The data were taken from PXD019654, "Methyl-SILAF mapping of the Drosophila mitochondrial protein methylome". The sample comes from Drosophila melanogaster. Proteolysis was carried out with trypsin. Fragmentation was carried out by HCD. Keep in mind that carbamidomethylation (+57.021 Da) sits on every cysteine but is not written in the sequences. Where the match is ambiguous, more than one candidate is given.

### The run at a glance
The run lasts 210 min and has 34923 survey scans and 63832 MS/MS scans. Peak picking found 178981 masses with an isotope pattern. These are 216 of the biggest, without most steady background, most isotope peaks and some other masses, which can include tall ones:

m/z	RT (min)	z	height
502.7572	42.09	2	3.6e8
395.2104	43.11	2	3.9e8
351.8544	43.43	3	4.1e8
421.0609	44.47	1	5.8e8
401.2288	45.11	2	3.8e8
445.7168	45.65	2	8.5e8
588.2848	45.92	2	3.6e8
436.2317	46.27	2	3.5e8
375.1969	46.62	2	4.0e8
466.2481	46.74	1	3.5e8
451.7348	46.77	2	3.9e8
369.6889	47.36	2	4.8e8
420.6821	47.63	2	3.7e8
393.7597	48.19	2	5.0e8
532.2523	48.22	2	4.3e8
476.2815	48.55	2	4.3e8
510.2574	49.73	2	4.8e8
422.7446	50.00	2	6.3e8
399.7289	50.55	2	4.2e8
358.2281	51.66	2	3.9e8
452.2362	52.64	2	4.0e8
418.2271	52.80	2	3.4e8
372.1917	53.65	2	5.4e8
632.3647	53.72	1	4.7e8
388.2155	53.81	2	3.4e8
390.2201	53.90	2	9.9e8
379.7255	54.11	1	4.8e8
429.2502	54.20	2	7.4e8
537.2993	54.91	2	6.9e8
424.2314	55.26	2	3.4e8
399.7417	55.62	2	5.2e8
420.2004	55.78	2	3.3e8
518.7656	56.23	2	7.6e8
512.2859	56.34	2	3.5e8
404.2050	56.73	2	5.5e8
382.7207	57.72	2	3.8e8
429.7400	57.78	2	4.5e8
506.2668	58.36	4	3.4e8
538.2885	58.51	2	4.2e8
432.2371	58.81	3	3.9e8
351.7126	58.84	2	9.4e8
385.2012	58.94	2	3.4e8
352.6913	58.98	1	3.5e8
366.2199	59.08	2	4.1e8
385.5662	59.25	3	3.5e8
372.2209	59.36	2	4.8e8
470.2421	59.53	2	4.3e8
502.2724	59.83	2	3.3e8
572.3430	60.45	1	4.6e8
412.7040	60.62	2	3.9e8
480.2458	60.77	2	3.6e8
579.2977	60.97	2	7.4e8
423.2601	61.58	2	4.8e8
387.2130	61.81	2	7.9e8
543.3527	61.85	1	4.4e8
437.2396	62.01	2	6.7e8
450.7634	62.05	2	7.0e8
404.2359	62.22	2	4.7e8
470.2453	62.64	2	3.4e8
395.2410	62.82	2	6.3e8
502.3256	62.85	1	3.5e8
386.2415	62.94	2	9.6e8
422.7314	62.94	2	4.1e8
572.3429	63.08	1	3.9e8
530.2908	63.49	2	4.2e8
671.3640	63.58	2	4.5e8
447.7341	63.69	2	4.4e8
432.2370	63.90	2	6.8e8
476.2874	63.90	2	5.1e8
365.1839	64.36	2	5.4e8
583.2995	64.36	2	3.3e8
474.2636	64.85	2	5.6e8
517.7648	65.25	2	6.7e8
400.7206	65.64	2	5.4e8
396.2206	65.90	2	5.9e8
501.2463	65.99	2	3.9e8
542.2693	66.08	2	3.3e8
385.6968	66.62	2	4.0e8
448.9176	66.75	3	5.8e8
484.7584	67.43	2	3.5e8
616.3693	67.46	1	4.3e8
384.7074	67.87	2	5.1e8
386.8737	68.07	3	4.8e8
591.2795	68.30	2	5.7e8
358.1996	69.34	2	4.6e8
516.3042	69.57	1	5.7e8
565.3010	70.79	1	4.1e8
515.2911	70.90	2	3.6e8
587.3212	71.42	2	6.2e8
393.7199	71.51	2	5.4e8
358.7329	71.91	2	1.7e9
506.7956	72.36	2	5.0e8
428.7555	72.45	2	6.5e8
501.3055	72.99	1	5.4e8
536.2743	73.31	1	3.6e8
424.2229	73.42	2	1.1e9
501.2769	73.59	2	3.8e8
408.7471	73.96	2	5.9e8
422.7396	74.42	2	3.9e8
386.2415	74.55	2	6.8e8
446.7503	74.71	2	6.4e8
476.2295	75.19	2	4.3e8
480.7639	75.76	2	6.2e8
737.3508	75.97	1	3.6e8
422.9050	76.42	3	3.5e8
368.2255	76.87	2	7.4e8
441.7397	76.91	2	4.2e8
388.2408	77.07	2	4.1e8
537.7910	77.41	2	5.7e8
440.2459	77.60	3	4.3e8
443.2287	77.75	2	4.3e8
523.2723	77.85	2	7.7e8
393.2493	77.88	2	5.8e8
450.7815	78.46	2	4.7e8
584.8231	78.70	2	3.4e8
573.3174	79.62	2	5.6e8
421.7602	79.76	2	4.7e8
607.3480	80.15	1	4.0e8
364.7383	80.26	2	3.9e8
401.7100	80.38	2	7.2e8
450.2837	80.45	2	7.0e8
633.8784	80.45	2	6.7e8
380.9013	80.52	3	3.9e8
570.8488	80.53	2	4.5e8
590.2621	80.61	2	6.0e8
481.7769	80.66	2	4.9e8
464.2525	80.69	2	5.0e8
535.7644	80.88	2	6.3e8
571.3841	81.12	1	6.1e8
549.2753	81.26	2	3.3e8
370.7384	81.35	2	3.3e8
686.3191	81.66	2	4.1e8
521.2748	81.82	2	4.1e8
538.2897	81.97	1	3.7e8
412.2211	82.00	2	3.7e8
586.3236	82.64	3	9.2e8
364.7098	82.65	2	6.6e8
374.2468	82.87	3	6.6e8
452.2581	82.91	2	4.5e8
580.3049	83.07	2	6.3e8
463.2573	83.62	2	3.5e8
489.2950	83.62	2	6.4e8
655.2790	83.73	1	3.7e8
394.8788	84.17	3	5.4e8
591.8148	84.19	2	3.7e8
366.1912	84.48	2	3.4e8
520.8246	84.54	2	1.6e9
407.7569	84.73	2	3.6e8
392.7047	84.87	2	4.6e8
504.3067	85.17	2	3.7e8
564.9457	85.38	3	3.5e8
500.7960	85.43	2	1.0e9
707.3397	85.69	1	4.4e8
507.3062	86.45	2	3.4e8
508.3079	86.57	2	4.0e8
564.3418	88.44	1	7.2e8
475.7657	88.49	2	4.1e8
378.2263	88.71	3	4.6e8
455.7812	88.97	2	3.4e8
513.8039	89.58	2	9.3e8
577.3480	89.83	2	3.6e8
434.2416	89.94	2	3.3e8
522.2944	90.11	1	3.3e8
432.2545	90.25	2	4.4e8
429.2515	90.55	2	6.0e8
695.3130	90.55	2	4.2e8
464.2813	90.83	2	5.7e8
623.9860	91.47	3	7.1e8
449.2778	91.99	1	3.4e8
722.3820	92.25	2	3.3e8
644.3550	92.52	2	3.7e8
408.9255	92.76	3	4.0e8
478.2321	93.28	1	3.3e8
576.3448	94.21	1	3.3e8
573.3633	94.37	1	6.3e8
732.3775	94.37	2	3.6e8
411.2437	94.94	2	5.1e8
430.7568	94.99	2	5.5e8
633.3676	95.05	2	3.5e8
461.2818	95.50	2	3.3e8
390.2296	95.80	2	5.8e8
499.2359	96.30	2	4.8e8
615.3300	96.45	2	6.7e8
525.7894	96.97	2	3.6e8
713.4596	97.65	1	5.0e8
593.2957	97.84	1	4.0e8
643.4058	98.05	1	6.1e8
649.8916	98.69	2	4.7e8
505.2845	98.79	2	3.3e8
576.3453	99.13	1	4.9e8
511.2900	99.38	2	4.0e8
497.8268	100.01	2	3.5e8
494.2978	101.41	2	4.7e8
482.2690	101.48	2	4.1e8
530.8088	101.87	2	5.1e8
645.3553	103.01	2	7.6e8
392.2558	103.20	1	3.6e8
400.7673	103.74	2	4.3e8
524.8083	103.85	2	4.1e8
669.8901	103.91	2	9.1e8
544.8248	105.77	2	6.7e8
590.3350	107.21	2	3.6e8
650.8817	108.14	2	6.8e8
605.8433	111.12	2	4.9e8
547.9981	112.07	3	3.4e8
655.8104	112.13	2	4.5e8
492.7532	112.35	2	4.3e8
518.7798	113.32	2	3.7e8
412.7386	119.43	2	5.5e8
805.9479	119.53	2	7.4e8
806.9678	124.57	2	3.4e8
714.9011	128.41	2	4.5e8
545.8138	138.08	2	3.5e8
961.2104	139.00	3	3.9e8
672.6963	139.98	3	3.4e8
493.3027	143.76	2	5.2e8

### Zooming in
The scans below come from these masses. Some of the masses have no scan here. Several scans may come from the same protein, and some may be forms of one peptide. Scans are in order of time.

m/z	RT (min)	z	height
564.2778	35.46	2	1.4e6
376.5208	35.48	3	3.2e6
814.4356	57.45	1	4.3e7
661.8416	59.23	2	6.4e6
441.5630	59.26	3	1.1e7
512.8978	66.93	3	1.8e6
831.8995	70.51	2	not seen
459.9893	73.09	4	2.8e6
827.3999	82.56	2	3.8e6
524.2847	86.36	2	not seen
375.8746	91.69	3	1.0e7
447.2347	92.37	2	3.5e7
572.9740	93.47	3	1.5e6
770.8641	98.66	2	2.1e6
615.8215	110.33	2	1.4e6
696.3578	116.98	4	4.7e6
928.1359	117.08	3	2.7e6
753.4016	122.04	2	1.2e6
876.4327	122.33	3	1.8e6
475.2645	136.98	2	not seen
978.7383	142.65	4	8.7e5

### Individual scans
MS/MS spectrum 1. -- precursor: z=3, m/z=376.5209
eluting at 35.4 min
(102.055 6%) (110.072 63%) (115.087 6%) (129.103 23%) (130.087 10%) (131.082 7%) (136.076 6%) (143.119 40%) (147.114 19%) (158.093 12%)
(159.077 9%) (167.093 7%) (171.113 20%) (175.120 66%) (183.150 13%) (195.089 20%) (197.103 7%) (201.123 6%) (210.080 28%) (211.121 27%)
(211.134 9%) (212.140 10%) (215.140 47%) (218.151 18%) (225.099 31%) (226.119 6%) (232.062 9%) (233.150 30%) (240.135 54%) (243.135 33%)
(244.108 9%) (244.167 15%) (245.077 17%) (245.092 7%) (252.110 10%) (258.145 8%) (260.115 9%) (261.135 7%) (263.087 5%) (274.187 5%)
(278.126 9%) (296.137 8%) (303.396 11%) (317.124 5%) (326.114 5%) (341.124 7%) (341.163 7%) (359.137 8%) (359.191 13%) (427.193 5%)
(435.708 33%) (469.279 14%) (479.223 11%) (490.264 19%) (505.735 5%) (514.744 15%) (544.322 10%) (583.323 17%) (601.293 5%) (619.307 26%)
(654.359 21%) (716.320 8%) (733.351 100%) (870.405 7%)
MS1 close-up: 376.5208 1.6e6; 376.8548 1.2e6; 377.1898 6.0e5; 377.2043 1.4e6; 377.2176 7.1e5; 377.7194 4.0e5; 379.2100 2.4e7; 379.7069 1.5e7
Fragment annotation:
102.055 immonium E
110.072 immonium H
131.082 internal AS-CO
143.119 a2
158.093 y1-NH3
159.077 internal AS
171.113 b2
175.120 y1
197.103 internal SH-CO
201.123 internal TV
225.099 internal SH
240.135 b3-H2O
245.077 internal ED
252.110 internal HN
258.145 b3
274.187 y2
278.126 internal ASH-H2O
296.137 internal ASH
427.193 y7-NH3^2+
435.708 y7^2+
479.223 y8^2+
490.264 y4
505.735 y9-H2O^2+
514.744 y9^2+
601.293 y5-H2O
619.307 y5
716.320 y6-NH3
733.351 y6
870.405 y7
Ranked matches:
* VASHNEDTVR - 0.99
Source protein: Proline dehydrogenase 1, mitochondrial (slgA, Q04499)

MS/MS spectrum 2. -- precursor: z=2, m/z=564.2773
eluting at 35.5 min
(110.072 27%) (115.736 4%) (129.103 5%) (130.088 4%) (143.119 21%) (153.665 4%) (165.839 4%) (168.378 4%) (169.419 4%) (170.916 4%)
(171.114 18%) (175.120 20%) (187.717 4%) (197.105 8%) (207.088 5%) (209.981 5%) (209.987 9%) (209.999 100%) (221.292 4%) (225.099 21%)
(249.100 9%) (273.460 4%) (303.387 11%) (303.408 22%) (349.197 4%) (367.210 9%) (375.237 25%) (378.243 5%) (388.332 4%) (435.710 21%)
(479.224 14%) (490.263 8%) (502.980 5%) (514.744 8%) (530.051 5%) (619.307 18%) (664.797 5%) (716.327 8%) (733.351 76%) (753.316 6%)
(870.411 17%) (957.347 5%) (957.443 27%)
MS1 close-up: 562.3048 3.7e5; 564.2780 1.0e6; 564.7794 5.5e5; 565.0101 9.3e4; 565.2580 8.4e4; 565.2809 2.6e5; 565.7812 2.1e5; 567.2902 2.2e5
The same neutral mass as scan 1, in a different charge state and at about the same time. Recurring here: that scan's y1, y4, y5, y6, y7, y7^2+, y8^2+ and y9^2+.
Fragment annotation:
110.072 immonium H
143.119 a2
171.114 b2
175.120 y1
197.105 internal SH-CO
207.088 internal SH-H2O
225.099 internal SH
375.237 y3
435.710 y7^2+
479.224 y8^2+
490.263 y4
514.744 y9^2+
619.307 y5
716.327 y6-NH3
733.351 y6
753.316 b7
870.411 y7
957.443 y8
Ranked matches:
* VASHNEDTVR - 0.99
Source protein: Proline dehydrogenase 1, mitochondrial (slgA, Q04499)

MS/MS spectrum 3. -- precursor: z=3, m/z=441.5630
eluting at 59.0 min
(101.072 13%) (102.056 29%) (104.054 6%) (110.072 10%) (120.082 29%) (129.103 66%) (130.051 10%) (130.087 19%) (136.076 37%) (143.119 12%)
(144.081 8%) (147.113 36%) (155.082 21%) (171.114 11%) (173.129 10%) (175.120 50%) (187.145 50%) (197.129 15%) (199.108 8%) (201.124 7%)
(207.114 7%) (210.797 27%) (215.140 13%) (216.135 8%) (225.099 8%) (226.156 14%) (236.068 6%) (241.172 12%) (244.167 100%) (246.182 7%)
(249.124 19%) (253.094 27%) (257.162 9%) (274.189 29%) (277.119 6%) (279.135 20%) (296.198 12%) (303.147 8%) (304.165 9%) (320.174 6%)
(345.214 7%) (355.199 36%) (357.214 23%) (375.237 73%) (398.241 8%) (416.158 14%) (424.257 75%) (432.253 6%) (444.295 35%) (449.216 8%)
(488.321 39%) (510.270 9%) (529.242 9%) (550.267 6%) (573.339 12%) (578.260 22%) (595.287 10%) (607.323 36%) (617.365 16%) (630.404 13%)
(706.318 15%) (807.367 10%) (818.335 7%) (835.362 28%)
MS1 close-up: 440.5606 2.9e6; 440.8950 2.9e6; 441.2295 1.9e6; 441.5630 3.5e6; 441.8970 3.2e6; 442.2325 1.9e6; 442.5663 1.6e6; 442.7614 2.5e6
Fragment annotation:
101.072 immonium Q
102.056 immonium E
136.076 immonium Y
175.120 y1
257.162 y2-NH3
274.189 y2
303.147 b2-NH3
320.174 b2
375.237 y3
449.216 b3
488.321 y4
550.267 a4
578.260 b4
617.365 y5
706.318 b5
807.367 a6
818.335 b6-NH3
835.362 b6
Ranked matches:
* YREEQEITVR - 0.99
Source protein: ATP-dependent RNA helicase p62 (Rm62, P19109)

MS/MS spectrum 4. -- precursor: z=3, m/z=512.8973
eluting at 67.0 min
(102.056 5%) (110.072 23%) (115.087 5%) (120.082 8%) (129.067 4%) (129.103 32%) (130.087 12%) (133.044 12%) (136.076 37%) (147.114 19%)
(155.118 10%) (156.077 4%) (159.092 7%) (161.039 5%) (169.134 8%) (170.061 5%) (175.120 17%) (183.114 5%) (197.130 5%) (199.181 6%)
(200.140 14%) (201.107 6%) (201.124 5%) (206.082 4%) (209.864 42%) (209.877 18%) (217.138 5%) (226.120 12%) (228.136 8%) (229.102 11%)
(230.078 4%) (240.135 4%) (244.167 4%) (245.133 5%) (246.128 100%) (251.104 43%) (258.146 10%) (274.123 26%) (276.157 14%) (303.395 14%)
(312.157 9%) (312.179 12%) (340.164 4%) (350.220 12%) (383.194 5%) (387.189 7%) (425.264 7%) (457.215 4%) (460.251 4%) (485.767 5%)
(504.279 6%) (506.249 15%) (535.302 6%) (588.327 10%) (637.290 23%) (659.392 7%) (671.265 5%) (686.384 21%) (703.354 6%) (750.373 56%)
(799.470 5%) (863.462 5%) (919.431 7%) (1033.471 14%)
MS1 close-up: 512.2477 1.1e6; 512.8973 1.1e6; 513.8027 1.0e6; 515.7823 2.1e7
Fragment annotation:
102.056 immonium E
110.072 immonium H
136.076 immonium Y
175.120 y1
251.104 a2
312.179 y2
340.164 internal PQN
425.264 y3
588.327 y4
671.265 internal PQNSED
703.354 y5
919.431 y7
1033.471 y8
Ranked matches:
* DYPQNSEDYIHR - 0.95
Source protein: ATP-dependent RNA helicase p62 (Rm62, P19109)

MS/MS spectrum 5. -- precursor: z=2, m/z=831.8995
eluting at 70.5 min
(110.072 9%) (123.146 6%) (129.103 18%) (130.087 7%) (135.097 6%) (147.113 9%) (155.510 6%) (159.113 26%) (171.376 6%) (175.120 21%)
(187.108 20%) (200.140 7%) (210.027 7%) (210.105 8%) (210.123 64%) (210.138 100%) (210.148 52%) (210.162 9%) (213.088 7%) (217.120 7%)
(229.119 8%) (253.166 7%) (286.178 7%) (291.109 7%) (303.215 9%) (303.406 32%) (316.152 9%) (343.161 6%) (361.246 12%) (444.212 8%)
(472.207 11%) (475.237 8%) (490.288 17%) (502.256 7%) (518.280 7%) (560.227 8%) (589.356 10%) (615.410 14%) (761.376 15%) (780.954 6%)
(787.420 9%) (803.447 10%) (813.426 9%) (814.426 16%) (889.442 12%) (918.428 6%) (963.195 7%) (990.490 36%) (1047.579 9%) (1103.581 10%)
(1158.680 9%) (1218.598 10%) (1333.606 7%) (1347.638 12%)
Fragment annotation:
159.113 a2
175.120 y1
187.108 b2
303.215 y2
316.152 b3
560.227 b5
761.376 y6
889.442 y7
990.490 y8
1103.581 y9
1218.598 y10
1347.638 y11
Ranked matches:
* SVEEDITQEEAEKR - 0.99
Source protein: Proline dehydrogenase 1, mitochondrial (slgA, Q04499)

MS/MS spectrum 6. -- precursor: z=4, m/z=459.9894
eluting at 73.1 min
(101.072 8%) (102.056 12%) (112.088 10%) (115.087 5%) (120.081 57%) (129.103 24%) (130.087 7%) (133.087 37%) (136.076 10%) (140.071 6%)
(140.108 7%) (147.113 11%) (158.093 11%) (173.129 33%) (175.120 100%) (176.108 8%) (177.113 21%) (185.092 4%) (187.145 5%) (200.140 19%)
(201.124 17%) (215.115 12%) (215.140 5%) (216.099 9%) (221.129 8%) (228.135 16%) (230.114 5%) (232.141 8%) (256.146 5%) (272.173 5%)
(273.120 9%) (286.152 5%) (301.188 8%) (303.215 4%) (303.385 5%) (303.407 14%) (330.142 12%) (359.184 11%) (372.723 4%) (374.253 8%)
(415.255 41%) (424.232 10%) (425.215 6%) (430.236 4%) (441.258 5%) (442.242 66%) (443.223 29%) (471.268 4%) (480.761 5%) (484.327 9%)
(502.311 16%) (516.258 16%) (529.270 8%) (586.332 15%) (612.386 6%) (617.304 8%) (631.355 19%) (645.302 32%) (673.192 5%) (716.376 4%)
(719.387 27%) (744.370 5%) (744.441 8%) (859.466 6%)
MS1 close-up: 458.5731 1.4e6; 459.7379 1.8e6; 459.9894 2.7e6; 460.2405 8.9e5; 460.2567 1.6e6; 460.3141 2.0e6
Fragment annotation:
101.072 immonium Q
102.056 a1
112.088 immonium R-NH3
120.081 immonium F
158.093 y1-NH3
175.120 y1
303.215 y2
372.723 y6^2+
374.253 y3
430.236 y7^2+
480.761 y8^2+
502.311 y4
516.258 b4-H2O
529.270 y9-NH3^2+
631.355 y5
645.302 b5-H2O
744.370 b6-H2O
744.441 y6
859.466 y7
Ranked matches:
* ETFREVNTDLEQAKR isolated at M+1 - 0.99
Source protein: Proline dehydrogenase 1, mitochondrial (slgA, Q04499)

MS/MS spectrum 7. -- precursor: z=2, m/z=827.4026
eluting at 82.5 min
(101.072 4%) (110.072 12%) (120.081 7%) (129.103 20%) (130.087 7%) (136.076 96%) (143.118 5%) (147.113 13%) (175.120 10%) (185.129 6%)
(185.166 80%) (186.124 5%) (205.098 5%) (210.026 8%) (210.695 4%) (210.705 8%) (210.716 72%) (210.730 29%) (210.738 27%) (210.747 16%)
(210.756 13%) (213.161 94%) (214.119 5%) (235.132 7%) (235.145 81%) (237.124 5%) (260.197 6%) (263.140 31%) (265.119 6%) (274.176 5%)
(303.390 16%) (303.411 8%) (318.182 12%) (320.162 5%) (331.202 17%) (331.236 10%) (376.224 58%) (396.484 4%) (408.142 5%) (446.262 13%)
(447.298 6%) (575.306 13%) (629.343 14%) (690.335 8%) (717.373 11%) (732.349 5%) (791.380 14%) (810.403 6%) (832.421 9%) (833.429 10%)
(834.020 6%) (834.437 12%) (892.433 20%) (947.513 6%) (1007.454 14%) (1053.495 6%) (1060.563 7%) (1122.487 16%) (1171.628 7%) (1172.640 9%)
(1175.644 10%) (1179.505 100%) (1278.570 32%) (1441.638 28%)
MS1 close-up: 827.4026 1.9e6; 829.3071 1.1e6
Fragment annotation:
129.103 y1-H2O
130.087 y1-NH3
136.076 immonium Y
147.113 y1
185.129 internal AI
185.166 a2
213.161 b2
235.145 internal VY-CO
260.197 y2
263.140 internal VY
320.162 internal YVG
331.236 y3
376.224 b3
446.262 y4
575.306 y5
690.335 y6
791.380 y7
892.433 y8
1007.454 y9
1122.487 y10
1179.505 y11
1278.570 y12
1441.638 y13
Ranked matches:
* IVYVGDDTTDEDAIK - 0.99
Source protein: Trehalose 6-phosphate phosphatase (Tppl, Q9VM18)

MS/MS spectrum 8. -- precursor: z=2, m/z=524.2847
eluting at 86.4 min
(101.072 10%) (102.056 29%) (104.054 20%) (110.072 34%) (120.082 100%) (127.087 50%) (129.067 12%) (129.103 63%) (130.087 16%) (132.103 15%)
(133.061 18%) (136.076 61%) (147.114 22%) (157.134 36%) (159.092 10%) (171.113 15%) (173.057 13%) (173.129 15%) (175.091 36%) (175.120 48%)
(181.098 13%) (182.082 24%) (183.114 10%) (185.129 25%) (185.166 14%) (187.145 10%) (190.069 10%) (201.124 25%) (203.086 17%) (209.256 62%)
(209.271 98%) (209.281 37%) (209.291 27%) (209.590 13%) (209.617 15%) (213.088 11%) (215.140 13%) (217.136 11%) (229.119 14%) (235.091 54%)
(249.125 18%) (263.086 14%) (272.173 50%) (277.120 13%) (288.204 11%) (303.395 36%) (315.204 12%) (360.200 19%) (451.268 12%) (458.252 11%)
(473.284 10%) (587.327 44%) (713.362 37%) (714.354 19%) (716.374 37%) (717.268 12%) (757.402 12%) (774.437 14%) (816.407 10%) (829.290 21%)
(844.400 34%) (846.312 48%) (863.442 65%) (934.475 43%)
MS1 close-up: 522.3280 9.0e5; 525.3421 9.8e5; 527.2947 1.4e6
Fragment annotation:
102.056 immonium E
120.082 immonium F
157.134 a2
175.120 y1
185.129 b2
360.200 y3
473.284 y4
587.327 y5
716.374 y6
863.442 y7
934.475 y8
Ranked matches:
* IAFENLANR - 0.99
Source protein: Acyl-coenzyme A oxidase (Acox57D-d, Q9W2G8)

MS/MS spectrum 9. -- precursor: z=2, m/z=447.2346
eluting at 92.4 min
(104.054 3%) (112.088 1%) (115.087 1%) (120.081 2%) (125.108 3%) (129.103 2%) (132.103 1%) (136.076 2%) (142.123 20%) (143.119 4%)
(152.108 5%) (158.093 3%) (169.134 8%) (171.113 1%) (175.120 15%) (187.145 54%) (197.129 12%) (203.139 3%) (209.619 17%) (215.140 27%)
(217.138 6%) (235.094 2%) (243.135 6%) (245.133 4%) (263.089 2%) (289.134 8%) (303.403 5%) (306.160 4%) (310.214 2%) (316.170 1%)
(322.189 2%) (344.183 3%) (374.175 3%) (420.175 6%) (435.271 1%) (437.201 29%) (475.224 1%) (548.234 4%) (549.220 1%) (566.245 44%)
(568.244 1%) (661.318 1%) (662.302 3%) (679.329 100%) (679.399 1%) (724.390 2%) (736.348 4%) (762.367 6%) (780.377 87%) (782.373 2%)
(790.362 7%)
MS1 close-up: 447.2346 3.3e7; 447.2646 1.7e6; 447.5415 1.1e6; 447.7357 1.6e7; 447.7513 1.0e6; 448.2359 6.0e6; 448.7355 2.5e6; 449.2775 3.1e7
Fragment annotation:
104.054 immonium M
112.088 immonium R-NH3
158.093 y1-NH3
175.120 y1
187.145 a2
197.129 b2-H2O
215.140 b2
235.094 internal MM-CO
243.135 internal LE
263.089 internal MM
289.134 y2-NH3
306.160 y2
310.214 b3-H2O
344.183 internal TLE
374.175 internal LEM
420.175 y3-NH3
437.201 y3
475.224 internal TLEM
548.234 y4-H2O
549.220 y4-NH3
566.245 y4
661.318 y5-H2O
662.302 y5-NH3
679.329 y5
762.367 y6-H2O
780.377 y6
Ranked matches:
* ITLEMMR - 0.99
Source protein: Proline dehydrogenase 1, mitochondrial (slgA, Q04499)

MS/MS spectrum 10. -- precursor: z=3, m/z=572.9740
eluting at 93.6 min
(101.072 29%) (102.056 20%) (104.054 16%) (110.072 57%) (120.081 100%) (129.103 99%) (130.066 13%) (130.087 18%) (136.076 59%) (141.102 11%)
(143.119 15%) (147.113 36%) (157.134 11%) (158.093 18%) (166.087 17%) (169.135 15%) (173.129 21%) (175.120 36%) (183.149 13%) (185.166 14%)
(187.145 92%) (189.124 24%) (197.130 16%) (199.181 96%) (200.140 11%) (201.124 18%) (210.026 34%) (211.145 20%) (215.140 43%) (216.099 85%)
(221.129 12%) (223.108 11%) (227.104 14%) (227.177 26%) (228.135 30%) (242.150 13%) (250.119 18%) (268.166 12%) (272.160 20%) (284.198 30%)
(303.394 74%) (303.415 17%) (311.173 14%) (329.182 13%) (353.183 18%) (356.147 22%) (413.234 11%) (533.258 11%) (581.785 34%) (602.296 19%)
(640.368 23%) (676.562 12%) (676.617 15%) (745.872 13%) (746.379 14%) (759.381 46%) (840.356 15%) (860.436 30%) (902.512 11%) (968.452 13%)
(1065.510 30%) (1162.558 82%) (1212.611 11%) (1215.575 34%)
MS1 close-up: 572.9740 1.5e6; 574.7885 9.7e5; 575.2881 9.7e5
Fragment annotation:
101.072 immonium Q
102.056 immonium E
104.054 immonium M
120.081 immonium F
158.093 y1-NH3
175.120 y1
199.181 a2
227.177 b2
311.173 internal ISQ-H2O
329.182 internal ISQ
533.258 y8^2+
581.785 y9^2+
745.872 y12^2+
746.379 y12^2+ iso1
840.356 y6
968.452 y7
1065.510 y8
1162.558 y9
Ranked matches:
* LISQIPPKEEEMFR - 0.90
Source protein: Proline dehydrogenase 1, mitochondrial (slgA, Q04499)

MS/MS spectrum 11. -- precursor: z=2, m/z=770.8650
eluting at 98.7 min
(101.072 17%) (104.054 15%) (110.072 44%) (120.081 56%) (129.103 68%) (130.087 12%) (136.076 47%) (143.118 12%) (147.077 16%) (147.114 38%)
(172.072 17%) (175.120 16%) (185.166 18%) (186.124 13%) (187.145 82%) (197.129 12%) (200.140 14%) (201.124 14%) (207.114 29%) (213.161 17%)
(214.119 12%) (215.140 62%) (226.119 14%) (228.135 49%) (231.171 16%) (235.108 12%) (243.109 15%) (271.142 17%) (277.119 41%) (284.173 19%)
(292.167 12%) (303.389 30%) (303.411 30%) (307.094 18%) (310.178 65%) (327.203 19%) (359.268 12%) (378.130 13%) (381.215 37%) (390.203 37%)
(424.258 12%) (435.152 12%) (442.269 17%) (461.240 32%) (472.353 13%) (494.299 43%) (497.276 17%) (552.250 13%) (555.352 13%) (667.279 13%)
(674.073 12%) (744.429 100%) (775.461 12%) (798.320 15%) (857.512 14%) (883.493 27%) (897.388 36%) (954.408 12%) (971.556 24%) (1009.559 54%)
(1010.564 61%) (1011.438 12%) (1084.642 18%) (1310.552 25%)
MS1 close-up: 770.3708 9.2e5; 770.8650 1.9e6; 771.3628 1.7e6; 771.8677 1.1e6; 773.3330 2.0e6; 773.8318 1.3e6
Fragment annotation:
101.072 immonium Q
104.054 immonium M
136.076 immonium Y
213.161 y2-H2O
231.171 y2
292.167 b2
327.203 y3-H2O
552.250 b4
667.279 b5
798.320 b6
897.388 b7
954.408 b8
1011.438 b9
1310.552 b12
Ranked matches:
* KYMEDMVGGQGNVL - 0.90
Source protein: Proline dehydrogenase 1, mitochondrial (slgA, Q04499)

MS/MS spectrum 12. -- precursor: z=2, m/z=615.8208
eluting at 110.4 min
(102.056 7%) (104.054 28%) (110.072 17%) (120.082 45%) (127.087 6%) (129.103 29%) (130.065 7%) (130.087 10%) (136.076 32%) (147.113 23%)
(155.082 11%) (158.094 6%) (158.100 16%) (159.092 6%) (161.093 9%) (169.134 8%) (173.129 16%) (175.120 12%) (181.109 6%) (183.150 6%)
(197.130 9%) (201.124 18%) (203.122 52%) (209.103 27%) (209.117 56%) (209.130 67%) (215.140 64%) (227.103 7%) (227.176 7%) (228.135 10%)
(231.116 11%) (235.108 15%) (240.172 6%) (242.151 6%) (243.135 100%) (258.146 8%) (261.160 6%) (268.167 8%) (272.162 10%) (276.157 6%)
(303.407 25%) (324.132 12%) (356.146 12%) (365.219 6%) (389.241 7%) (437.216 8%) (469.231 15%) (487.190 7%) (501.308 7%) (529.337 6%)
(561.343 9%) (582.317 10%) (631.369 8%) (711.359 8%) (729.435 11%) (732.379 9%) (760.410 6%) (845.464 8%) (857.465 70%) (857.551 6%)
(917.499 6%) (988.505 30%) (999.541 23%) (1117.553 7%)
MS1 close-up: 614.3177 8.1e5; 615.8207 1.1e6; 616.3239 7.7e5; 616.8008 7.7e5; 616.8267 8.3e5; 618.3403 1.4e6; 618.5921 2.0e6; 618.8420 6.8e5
Fragment annotation:
102.056 immonium E
104.054 immonium M
129.103 y1-H2O
130.087 y1-NH3
147.113 y1
215.140 a2
243.135 b2
258.146 y2-H2O
276.157 y2
356.146 internal PEE
389.241 y3
469.231 internal PEEL
487.190 internal EMPE
582.317 internal PEELL
631.369 y5
711.359 internal PEELLE
760.410 y6
857.465 y7
988.505 y8
1117.553 y9
Ranked matches:
* IEMPEELLEK - 0.99
Source protein: Trehalose 6-phosphate phosphatase (Tppl, Q9VM18)

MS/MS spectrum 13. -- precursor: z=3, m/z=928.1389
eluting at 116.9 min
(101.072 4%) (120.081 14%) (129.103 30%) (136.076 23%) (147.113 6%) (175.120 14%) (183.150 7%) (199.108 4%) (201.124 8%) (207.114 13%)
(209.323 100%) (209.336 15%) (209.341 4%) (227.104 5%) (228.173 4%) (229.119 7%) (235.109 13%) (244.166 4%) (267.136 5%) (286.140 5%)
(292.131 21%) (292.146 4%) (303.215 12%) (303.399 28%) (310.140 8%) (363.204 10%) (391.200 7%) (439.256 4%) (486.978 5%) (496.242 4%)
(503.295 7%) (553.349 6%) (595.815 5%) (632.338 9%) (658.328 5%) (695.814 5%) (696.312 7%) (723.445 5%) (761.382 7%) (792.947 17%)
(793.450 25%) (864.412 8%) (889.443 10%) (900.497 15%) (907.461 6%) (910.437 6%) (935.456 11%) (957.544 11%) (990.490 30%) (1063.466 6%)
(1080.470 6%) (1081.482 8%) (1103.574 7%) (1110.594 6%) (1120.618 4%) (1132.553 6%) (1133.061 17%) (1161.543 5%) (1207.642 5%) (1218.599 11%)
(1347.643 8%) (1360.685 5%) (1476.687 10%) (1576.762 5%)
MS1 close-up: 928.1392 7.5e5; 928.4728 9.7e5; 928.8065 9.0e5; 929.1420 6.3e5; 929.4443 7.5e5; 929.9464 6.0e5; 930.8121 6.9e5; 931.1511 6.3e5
Against scan 5, the neutral mass is about 1119.61 Da heavier. Shared peaks include that scan's y1, y2, y6, y7, y8, y9, y10 and y11.
Fragment annotation:
101.072 immonium Q
120.081 immonium F
136.076 immonium Y
175.120 y1
207.114 a2
235.109 b2
292.131 b3
303.215 y2
363.204 a4
391.200 b4
439.256 internal PILD
503.295 y4
595.815 b11-NH3^2+
632.338 y5
761.382 y6
889.443 y7
957.544 b9
990.490 y8
1103.574 y9
1120.618 b10
1132.553 y19^2+
1207.642 b11
1218.599 y10
1347.643 y11
1476.687 y12
Ranked matches:
* SFGVKPILDYSVEEDITQEEAEKR - 0.99
Source protein: Proline dehydrogenase 1, mitochondrial (slgA, Q04499)

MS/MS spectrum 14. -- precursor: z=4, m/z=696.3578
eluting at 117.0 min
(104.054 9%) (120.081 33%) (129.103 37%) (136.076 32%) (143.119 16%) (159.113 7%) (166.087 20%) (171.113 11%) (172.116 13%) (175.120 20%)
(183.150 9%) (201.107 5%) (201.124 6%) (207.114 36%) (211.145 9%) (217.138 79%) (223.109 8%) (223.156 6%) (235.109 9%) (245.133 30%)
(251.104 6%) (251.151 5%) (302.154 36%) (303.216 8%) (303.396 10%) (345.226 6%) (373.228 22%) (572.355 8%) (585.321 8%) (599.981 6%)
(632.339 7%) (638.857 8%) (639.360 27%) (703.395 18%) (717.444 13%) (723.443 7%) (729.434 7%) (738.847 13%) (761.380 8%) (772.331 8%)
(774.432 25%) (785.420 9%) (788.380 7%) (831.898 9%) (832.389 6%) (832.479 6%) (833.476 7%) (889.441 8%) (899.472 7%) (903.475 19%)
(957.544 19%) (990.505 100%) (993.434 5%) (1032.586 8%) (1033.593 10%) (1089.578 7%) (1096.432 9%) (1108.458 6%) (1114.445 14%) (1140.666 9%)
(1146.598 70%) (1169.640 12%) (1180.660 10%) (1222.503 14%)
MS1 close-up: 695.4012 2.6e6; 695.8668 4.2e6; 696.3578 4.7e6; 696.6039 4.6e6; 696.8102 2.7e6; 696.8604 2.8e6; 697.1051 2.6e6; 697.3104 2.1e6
The same neutral mass as scan 13, at another charge and at about the same time. Shared peaks include that scan's b2, b9, y1, y2, y5, y6 and y7.
Fragment annotation:
120.081 immonium F
136.076 immonium Y
175.120 y1
207.114 a2
235.109 b2
303.216 y2
632.339 y5
729.434 b7
738.847 y12^2+
761.380 y6
788.380 y13^2+
831.898 y14^2+
889.441 y7
957.544 b9
Ranked matches:
* SFGVKPILDYSVEEDITQEEAEKR - 0.90
Source protein: Proline dehydrogenase 1, mitochondrial (slgA, Q04499)

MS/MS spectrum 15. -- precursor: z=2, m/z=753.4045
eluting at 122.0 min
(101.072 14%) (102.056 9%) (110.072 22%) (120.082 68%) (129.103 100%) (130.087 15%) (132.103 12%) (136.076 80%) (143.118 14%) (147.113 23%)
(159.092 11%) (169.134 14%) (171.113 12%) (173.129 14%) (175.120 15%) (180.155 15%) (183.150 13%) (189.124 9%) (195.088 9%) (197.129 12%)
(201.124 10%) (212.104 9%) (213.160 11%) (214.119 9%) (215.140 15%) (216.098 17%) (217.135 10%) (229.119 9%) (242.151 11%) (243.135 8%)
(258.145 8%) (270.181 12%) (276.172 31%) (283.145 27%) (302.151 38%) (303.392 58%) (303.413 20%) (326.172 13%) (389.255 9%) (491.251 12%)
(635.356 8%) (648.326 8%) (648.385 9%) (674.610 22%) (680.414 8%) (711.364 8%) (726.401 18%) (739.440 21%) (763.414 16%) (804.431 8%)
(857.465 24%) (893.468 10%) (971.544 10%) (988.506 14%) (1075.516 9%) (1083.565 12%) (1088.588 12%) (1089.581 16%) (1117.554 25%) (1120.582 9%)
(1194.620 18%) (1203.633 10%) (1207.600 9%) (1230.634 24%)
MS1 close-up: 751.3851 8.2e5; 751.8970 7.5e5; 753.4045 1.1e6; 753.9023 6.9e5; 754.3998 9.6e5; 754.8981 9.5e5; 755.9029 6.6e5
Compared with scan 12, the neutral mass is about 275.17 Da heavier. Shared peaks include that scan's y1, y7 and y8.
Fragment annotation:
102.056 immonium E
120.082 immonium F
129.103 y1-H2O
130.087 y1-NH3
147.113 y1
258.145 y2-H2O
276.172 b2
389.255 b3
857.465 y7
988.506 y8
1117.554 b9
1230.634 b10
Ranked matches:
* FKIEMPEELLEK - 0.95
Source protein: Trehalose 6-phosphate phosphatase (Tppl, Q9VM18)

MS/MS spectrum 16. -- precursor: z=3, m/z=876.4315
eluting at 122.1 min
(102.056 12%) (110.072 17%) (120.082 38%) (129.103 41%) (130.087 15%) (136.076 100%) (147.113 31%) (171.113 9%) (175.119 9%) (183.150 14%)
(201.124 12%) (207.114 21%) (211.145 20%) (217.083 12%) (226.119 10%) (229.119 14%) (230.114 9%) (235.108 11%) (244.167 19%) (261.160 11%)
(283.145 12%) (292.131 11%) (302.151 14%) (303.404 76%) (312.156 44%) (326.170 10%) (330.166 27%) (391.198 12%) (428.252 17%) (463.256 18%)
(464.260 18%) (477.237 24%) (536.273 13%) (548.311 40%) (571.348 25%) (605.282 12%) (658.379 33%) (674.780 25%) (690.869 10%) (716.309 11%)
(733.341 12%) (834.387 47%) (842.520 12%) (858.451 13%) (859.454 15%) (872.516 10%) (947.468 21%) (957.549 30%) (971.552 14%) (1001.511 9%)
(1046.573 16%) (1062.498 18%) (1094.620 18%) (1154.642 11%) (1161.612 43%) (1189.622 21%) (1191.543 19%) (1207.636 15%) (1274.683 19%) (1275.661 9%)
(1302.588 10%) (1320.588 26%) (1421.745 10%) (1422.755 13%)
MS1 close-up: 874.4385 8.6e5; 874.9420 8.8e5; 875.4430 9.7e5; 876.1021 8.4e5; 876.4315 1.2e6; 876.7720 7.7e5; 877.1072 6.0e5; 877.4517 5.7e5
Fragment annotation:
102.056 immonium E
120.082 immonium F
129.103 y1-H2O
130.087 y1-NH3
136.076 immonium Y
147.113 y1
207.114 a2
235.108 b2
292.131 b3
330.166 y3-NH3
391.198 b4
605.282 y5
716.309 y6-NH3
733.341 y6
834.387 y7
842.520 b8
947.468 y8
957.549 b9
1062.498 y9
1189.622 b11-H2O
1191.543 y10
1207.636 b11
1302.588 y11-H2O
1320.588 y11
Ranked matches:
* SFGVKPILDYSVEEDITQEEAEK isolated at M+1 - 0.99
Source protein: Proline dehydrogenase 1, mitochondrial (slgA, Q04499)

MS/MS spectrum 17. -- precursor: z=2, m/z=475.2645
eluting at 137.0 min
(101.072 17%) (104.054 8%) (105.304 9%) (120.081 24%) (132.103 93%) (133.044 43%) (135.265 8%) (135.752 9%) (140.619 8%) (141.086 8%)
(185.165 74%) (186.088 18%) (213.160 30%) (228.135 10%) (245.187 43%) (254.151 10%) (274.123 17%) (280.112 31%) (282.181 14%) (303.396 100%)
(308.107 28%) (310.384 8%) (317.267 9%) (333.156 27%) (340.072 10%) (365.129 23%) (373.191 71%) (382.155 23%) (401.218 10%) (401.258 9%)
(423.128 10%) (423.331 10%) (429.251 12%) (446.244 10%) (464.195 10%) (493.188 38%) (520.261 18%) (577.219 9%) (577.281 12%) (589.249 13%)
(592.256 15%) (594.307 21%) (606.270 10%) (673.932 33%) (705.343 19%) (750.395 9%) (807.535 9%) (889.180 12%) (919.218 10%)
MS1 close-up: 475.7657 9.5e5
Fragment annotation:
101.072 immonium Q
120.081 immonium F
132.103 y1
133.044 immonium C(cam)
185.165 a2
213.160 b2
245.187 y2
333.156 internal FGQ
365.129 internal CFG
373.191 b3
446.244 internal FGQL
493.188 internal CFGQ
520.261 b4
577.281 b5
705.343 b6
Ranked matches:
* VICFGQLL - 0.99
Source protein: Proline dehydrogenase 1, mitochondrial (slgA, Q04499)

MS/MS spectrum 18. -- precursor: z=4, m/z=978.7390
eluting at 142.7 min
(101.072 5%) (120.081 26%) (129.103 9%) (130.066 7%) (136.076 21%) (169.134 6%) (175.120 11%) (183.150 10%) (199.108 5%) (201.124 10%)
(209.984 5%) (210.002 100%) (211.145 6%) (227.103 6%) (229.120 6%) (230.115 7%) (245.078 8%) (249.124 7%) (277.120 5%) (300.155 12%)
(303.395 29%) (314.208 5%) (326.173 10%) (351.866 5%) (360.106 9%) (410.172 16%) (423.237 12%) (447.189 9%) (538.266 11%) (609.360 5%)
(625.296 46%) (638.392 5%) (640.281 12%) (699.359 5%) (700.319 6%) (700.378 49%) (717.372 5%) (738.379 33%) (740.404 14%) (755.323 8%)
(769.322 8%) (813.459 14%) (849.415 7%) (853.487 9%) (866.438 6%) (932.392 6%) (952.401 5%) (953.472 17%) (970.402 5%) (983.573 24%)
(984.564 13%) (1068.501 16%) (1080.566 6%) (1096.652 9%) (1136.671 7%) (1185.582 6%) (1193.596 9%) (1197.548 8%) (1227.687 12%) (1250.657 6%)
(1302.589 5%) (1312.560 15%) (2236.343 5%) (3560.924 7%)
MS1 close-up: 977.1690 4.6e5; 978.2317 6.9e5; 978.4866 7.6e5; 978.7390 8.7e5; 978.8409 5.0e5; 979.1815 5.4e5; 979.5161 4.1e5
Fragment annotation:
101.072 immonium Q
120.081 immonium F
175.120 y1
249.124 a2
277.120 b2
300.155 internal EGI
360.106 internal DED
423.237 y3
538.266 y4
625.296 y5
738.379 y6
866.438 y7
953.472 y8
1068.501 y9
1197.548 y10
1312.560 y11
Ranked matches:
* EFLNNVTSDKEGILHLFPWSGIVDEDSQLSDTFR isolated at M+3 - 0.85
Source protein: Proline dehydrogenase 1, mitochondrial (slgA, Q04499)

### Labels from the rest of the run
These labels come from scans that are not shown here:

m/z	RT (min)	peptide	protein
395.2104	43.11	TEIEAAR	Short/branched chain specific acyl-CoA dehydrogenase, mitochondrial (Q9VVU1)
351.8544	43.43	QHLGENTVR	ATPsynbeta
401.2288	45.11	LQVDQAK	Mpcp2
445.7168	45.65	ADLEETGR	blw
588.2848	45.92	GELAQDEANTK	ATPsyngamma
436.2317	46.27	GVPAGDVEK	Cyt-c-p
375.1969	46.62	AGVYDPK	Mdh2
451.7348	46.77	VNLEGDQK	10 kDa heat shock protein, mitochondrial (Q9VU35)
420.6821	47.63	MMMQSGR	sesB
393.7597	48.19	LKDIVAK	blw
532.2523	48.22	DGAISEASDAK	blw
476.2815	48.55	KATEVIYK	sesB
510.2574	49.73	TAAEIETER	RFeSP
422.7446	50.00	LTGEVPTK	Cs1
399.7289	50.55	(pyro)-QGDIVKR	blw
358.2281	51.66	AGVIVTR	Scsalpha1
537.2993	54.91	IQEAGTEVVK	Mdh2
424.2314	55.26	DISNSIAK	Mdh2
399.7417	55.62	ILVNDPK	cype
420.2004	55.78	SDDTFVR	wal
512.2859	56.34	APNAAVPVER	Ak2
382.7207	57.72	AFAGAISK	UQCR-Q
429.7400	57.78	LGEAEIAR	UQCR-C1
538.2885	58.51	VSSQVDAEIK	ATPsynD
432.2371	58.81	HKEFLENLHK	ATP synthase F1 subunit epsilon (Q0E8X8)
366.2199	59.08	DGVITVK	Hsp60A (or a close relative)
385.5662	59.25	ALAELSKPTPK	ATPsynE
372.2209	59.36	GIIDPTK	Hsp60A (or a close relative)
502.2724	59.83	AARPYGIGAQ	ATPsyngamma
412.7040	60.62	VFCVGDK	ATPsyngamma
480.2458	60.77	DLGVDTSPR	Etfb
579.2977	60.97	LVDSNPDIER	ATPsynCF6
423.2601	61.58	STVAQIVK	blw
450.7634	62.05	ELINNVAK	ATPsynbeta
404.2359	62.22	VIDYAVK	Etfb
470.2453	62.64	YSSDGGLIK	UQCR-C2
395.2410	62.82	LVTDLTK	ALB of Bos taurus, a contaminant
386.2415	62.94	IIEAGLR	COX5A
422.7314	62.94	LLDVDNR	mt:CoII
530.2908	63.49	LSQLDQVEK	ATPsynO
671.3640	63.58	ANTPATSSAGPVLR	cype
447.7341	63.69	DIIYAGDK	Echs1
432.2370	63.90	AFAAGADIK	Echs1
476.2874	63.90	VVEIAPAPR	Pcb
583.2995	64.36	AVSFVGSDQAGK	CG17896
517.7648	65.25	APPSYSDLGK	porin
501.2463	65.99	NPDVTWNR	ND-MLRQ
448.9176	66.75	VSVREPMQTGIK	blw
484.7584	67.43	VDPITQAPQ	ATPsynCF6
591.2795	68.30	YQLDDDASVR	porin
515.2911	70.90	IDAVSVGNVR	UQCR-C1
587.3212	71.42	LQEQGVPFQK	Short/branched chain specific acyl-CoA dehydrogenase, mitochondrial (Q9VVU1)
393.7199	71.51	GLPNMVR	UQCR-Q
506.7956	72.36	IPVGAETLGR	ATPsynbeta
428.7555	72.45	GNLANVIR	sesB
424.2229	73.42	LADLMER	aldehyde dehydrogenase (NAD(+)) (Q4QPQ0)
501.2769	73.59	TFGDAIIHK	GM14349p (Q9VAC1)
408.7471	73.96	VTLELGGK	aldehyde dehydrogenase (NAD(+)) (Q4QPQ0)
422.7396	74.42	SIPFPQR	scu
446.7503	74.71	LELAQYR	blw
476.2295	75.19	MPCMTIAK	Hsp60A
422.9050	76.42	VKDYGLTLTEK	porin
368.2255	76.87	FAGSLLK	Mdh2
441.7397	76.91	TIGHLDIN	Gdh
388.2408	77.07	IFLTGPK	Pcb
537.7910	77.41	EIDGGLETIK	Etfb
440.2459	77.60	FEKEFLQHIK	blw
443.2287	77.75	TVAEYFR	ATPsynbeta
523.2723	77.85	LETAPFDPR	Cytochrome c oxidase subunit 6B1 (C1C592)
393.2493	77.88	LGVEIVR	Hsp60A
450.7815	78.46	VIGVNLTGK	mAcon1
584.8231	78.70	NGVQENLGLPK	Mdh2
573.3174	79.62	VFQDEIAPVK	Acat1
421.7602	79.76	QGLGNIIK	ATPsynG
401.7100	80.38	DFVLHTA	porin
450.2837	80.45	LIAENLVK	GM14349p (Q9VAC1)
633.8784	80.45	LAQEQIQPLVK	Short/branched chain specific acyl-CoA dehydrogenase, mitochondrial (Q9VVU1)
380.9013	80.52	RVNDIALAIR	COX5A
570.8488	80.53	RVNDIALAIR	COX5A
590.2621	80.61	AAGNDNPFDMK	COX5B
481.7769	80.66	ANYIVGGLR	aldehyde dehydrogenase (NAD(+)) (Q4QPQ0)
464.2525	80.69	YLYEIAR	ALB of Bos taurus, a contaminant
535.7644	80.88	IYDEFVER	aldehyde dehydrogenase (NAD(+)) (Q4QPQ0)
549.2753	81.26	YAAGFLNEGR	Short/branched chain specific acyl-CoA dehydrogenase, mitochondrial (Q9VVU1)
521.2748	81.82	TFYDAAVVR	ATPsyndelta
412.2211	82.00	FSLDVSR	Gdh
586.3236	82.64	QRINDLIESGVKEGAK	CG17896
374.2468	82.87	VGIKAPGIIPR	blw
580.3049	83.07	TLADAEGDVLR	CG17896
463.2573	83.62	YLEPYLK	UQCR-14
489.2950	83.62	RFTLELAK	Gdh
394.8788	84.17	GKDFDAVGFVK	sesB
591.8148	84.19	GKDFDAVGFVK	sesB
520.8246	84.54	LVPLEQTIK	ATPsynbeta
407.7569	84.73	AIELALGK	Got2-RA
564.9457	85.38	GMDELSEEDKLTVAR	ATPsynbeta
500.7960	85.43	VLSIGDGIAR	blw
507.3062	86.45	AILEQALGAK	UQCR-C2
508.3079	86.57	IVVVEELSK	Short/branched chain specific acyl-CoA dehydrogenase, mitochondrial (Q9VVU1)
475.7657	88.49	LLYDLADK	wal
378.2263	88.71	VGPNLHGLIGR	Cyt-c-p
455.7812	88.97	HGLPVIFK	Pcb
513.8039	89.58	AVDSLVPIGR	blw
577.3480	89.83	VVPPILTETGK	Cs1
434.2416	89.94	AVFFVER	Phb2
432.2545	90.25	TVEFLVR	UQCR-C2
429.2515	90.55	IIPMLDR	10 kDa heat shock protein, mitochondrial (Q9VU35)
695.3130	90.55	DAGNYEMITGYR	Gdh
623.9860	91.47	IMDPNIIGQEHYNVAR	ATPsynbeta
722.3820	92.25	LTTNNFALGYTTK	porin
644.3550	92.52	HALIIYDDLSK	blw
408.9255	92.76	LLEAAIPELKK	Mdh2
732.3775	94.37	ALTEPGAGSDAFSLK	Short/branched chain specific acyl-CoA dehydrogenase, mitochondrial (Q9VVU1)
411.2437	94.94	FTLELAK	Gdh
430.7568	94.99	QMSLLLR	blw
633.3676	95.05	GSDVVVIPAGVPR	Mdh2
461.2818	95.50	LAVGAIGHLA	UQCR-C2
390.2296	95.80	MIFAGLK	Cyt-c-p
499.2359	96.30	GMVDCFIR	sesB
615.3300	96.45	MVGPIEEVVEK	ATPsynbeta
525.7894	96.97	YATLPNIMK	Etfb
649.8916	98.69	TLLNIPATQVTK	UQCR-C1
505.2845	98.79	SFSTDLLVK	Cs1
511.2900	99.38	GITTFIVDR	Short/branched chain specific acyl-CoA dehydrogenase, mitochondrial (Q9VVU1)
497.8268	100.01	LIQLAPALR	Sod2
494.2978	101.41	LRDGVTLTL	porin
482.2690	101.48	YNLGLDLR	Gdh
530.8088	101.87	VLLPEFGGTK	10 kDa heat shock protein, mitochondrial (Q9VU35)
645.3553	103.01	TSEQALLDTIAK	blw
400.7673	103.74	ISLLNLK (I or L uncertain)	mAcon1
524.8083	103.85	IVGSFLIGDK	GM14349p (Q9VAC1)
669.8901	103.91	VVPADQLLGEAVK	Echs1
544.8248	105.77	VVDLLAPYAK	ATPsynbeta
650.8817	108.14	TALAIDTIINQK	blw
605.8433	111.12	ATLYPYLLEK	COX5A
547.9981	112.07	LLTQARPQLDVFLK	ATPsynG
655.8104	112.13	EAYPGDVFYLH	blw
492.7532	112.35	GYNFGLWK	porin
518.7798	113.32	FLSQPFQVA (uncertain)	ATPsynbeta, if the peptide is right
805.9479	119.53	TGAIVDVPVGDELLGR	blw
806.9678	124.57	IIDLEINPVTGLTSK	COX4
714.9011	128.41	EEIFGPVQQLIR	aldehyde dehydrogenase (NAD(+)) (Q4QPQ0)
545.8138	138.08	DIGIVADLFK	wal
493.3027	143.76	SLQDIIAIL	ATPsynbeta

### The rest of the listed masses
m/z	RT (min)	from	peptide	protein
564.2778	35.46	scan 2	VASHNEDTVR	slgA
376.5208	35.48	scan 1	VASHNEDTVR	slgA
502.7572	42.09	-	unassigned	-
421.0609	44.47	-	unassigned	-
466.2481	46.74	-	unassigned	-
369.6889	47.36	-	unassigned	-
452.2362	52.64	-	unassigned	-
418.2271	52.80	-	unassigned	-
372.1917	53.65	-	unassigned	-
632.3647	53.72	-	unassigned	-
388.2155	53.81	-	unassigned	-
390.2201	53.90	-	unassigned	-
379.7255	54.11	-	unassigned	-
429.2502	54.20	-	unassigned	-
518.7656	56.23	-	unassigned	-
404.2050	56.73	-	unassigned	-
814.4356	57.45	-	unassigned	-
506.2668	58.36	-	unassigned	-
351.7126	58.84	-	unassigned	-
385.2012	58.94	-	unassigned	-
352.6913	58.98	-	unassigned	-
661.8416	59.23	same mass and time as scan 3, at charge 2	YREEQEITVR	Rm62
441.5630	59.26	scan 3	YREEQEITVR	Rm62
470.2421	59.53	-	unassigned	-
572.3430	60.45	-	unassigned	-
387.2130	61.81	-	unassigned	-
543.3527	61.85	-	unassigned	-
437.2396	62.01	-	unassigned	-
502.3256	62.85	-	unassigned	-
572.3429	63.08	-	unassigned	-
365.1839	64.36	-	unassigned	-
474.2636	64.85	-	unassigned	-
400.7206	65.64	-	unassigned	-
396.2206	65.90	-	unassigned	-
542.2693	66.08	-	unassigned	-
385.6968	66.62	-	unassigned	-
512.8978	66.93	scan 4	DYPQNSEDYIHR	Rm62
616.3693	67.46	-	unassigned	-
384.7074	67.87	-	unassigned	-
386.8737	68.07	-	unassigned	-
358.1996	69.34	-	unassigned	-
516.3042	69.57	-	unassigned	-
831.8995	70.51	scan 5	SVEEDITQEEAEKR	slgA
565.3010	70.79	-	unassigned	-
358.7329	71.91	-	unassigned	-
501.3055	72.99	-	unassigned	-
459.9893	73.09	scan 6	ETFREVNTDLEQAKR isolated at M+1	slgA
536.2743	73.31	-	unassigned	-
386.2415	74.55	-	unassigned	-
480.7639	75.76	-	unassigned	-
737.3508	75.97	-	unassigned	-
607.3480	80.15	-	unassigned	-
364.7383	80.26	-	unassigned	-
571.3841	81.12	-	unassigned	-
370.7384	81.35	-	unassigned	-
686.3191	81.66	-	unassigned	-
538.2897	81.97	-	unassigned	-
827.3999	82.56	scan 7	IVYVGDDTTDEDAIK	Tppl
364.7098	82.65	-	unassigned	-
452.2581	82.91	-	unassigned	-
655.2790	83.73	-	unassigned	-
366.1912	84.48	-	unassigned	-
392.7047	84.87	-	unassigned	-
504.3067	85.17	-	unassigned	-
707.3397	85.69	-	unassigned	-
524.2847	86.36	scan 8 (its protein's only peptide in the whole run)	IAFENLANR	Acox57D-d (rests on one peptide)
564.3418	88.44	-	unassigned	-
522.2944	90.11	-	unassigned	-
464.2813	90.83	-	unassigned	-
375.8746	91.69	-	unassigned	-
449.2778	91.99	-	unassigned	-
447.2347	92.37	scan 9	ITLEMMR	slgA
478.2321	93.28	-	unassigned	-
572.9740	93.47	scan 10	LISQIPPKEEEMFR	slgA
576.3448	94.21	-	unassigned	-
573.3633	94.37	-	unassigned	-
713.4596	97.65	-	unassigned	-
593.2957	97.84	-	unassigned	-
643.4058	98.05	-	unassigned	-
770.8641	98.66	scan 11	KYMEDMVGGQGNVL	slgA
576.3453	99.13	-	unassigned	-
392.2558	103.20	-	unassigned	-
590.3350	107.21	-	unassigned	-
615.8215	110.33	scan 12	IEMPEELLEK	Tppl
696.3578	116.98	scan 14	SFGVKPILDYSVEEDITQEEAEKR	slgA
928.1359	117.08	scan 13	SFGVKPILDYSVEEDITQEEAEKR	slgA
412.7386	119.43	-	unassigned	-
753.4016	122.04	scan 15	FKIEMPEELLEK	Tppl
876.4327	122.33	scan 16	SFGVKPILDYSVEEDITQEEAEK isolated at M+1	slgA
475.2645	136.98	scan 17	VICFGQLL	slgA
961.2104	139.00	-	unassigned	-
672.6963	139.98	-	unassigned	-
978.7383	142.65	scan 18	EFLNNVTSDKEGILHLFPWSGIVDEDSQLSDTFR isolated at M+3	slgA

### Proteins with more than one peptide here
- Scans 1, 2, 5, 6, 9, 10, 11, 13, 14, 16, 17 and 18: 10 peptides of Proline dehydrogenase 1, mitochondrial (slgA, Q04499). These scans cover residues 198-221, 330-343, 367-400, 412-425, 461-467, 486-500, 570-579 and 596-603 of its 681 residues.
- Scans 3 and 4: 2 peptides of ATP-dependent RNA helicase p62 (Rm62, P19109). These scans cover residues 264-273 and 606-617 of its 719 residues.
- Scans 7, 12 and 15: 3 peptides of Trehalose 6-phosphate phosphatase (Tppl, Q9VM18). These scans cover residues 108-119 and 214-228 of its 276 residues.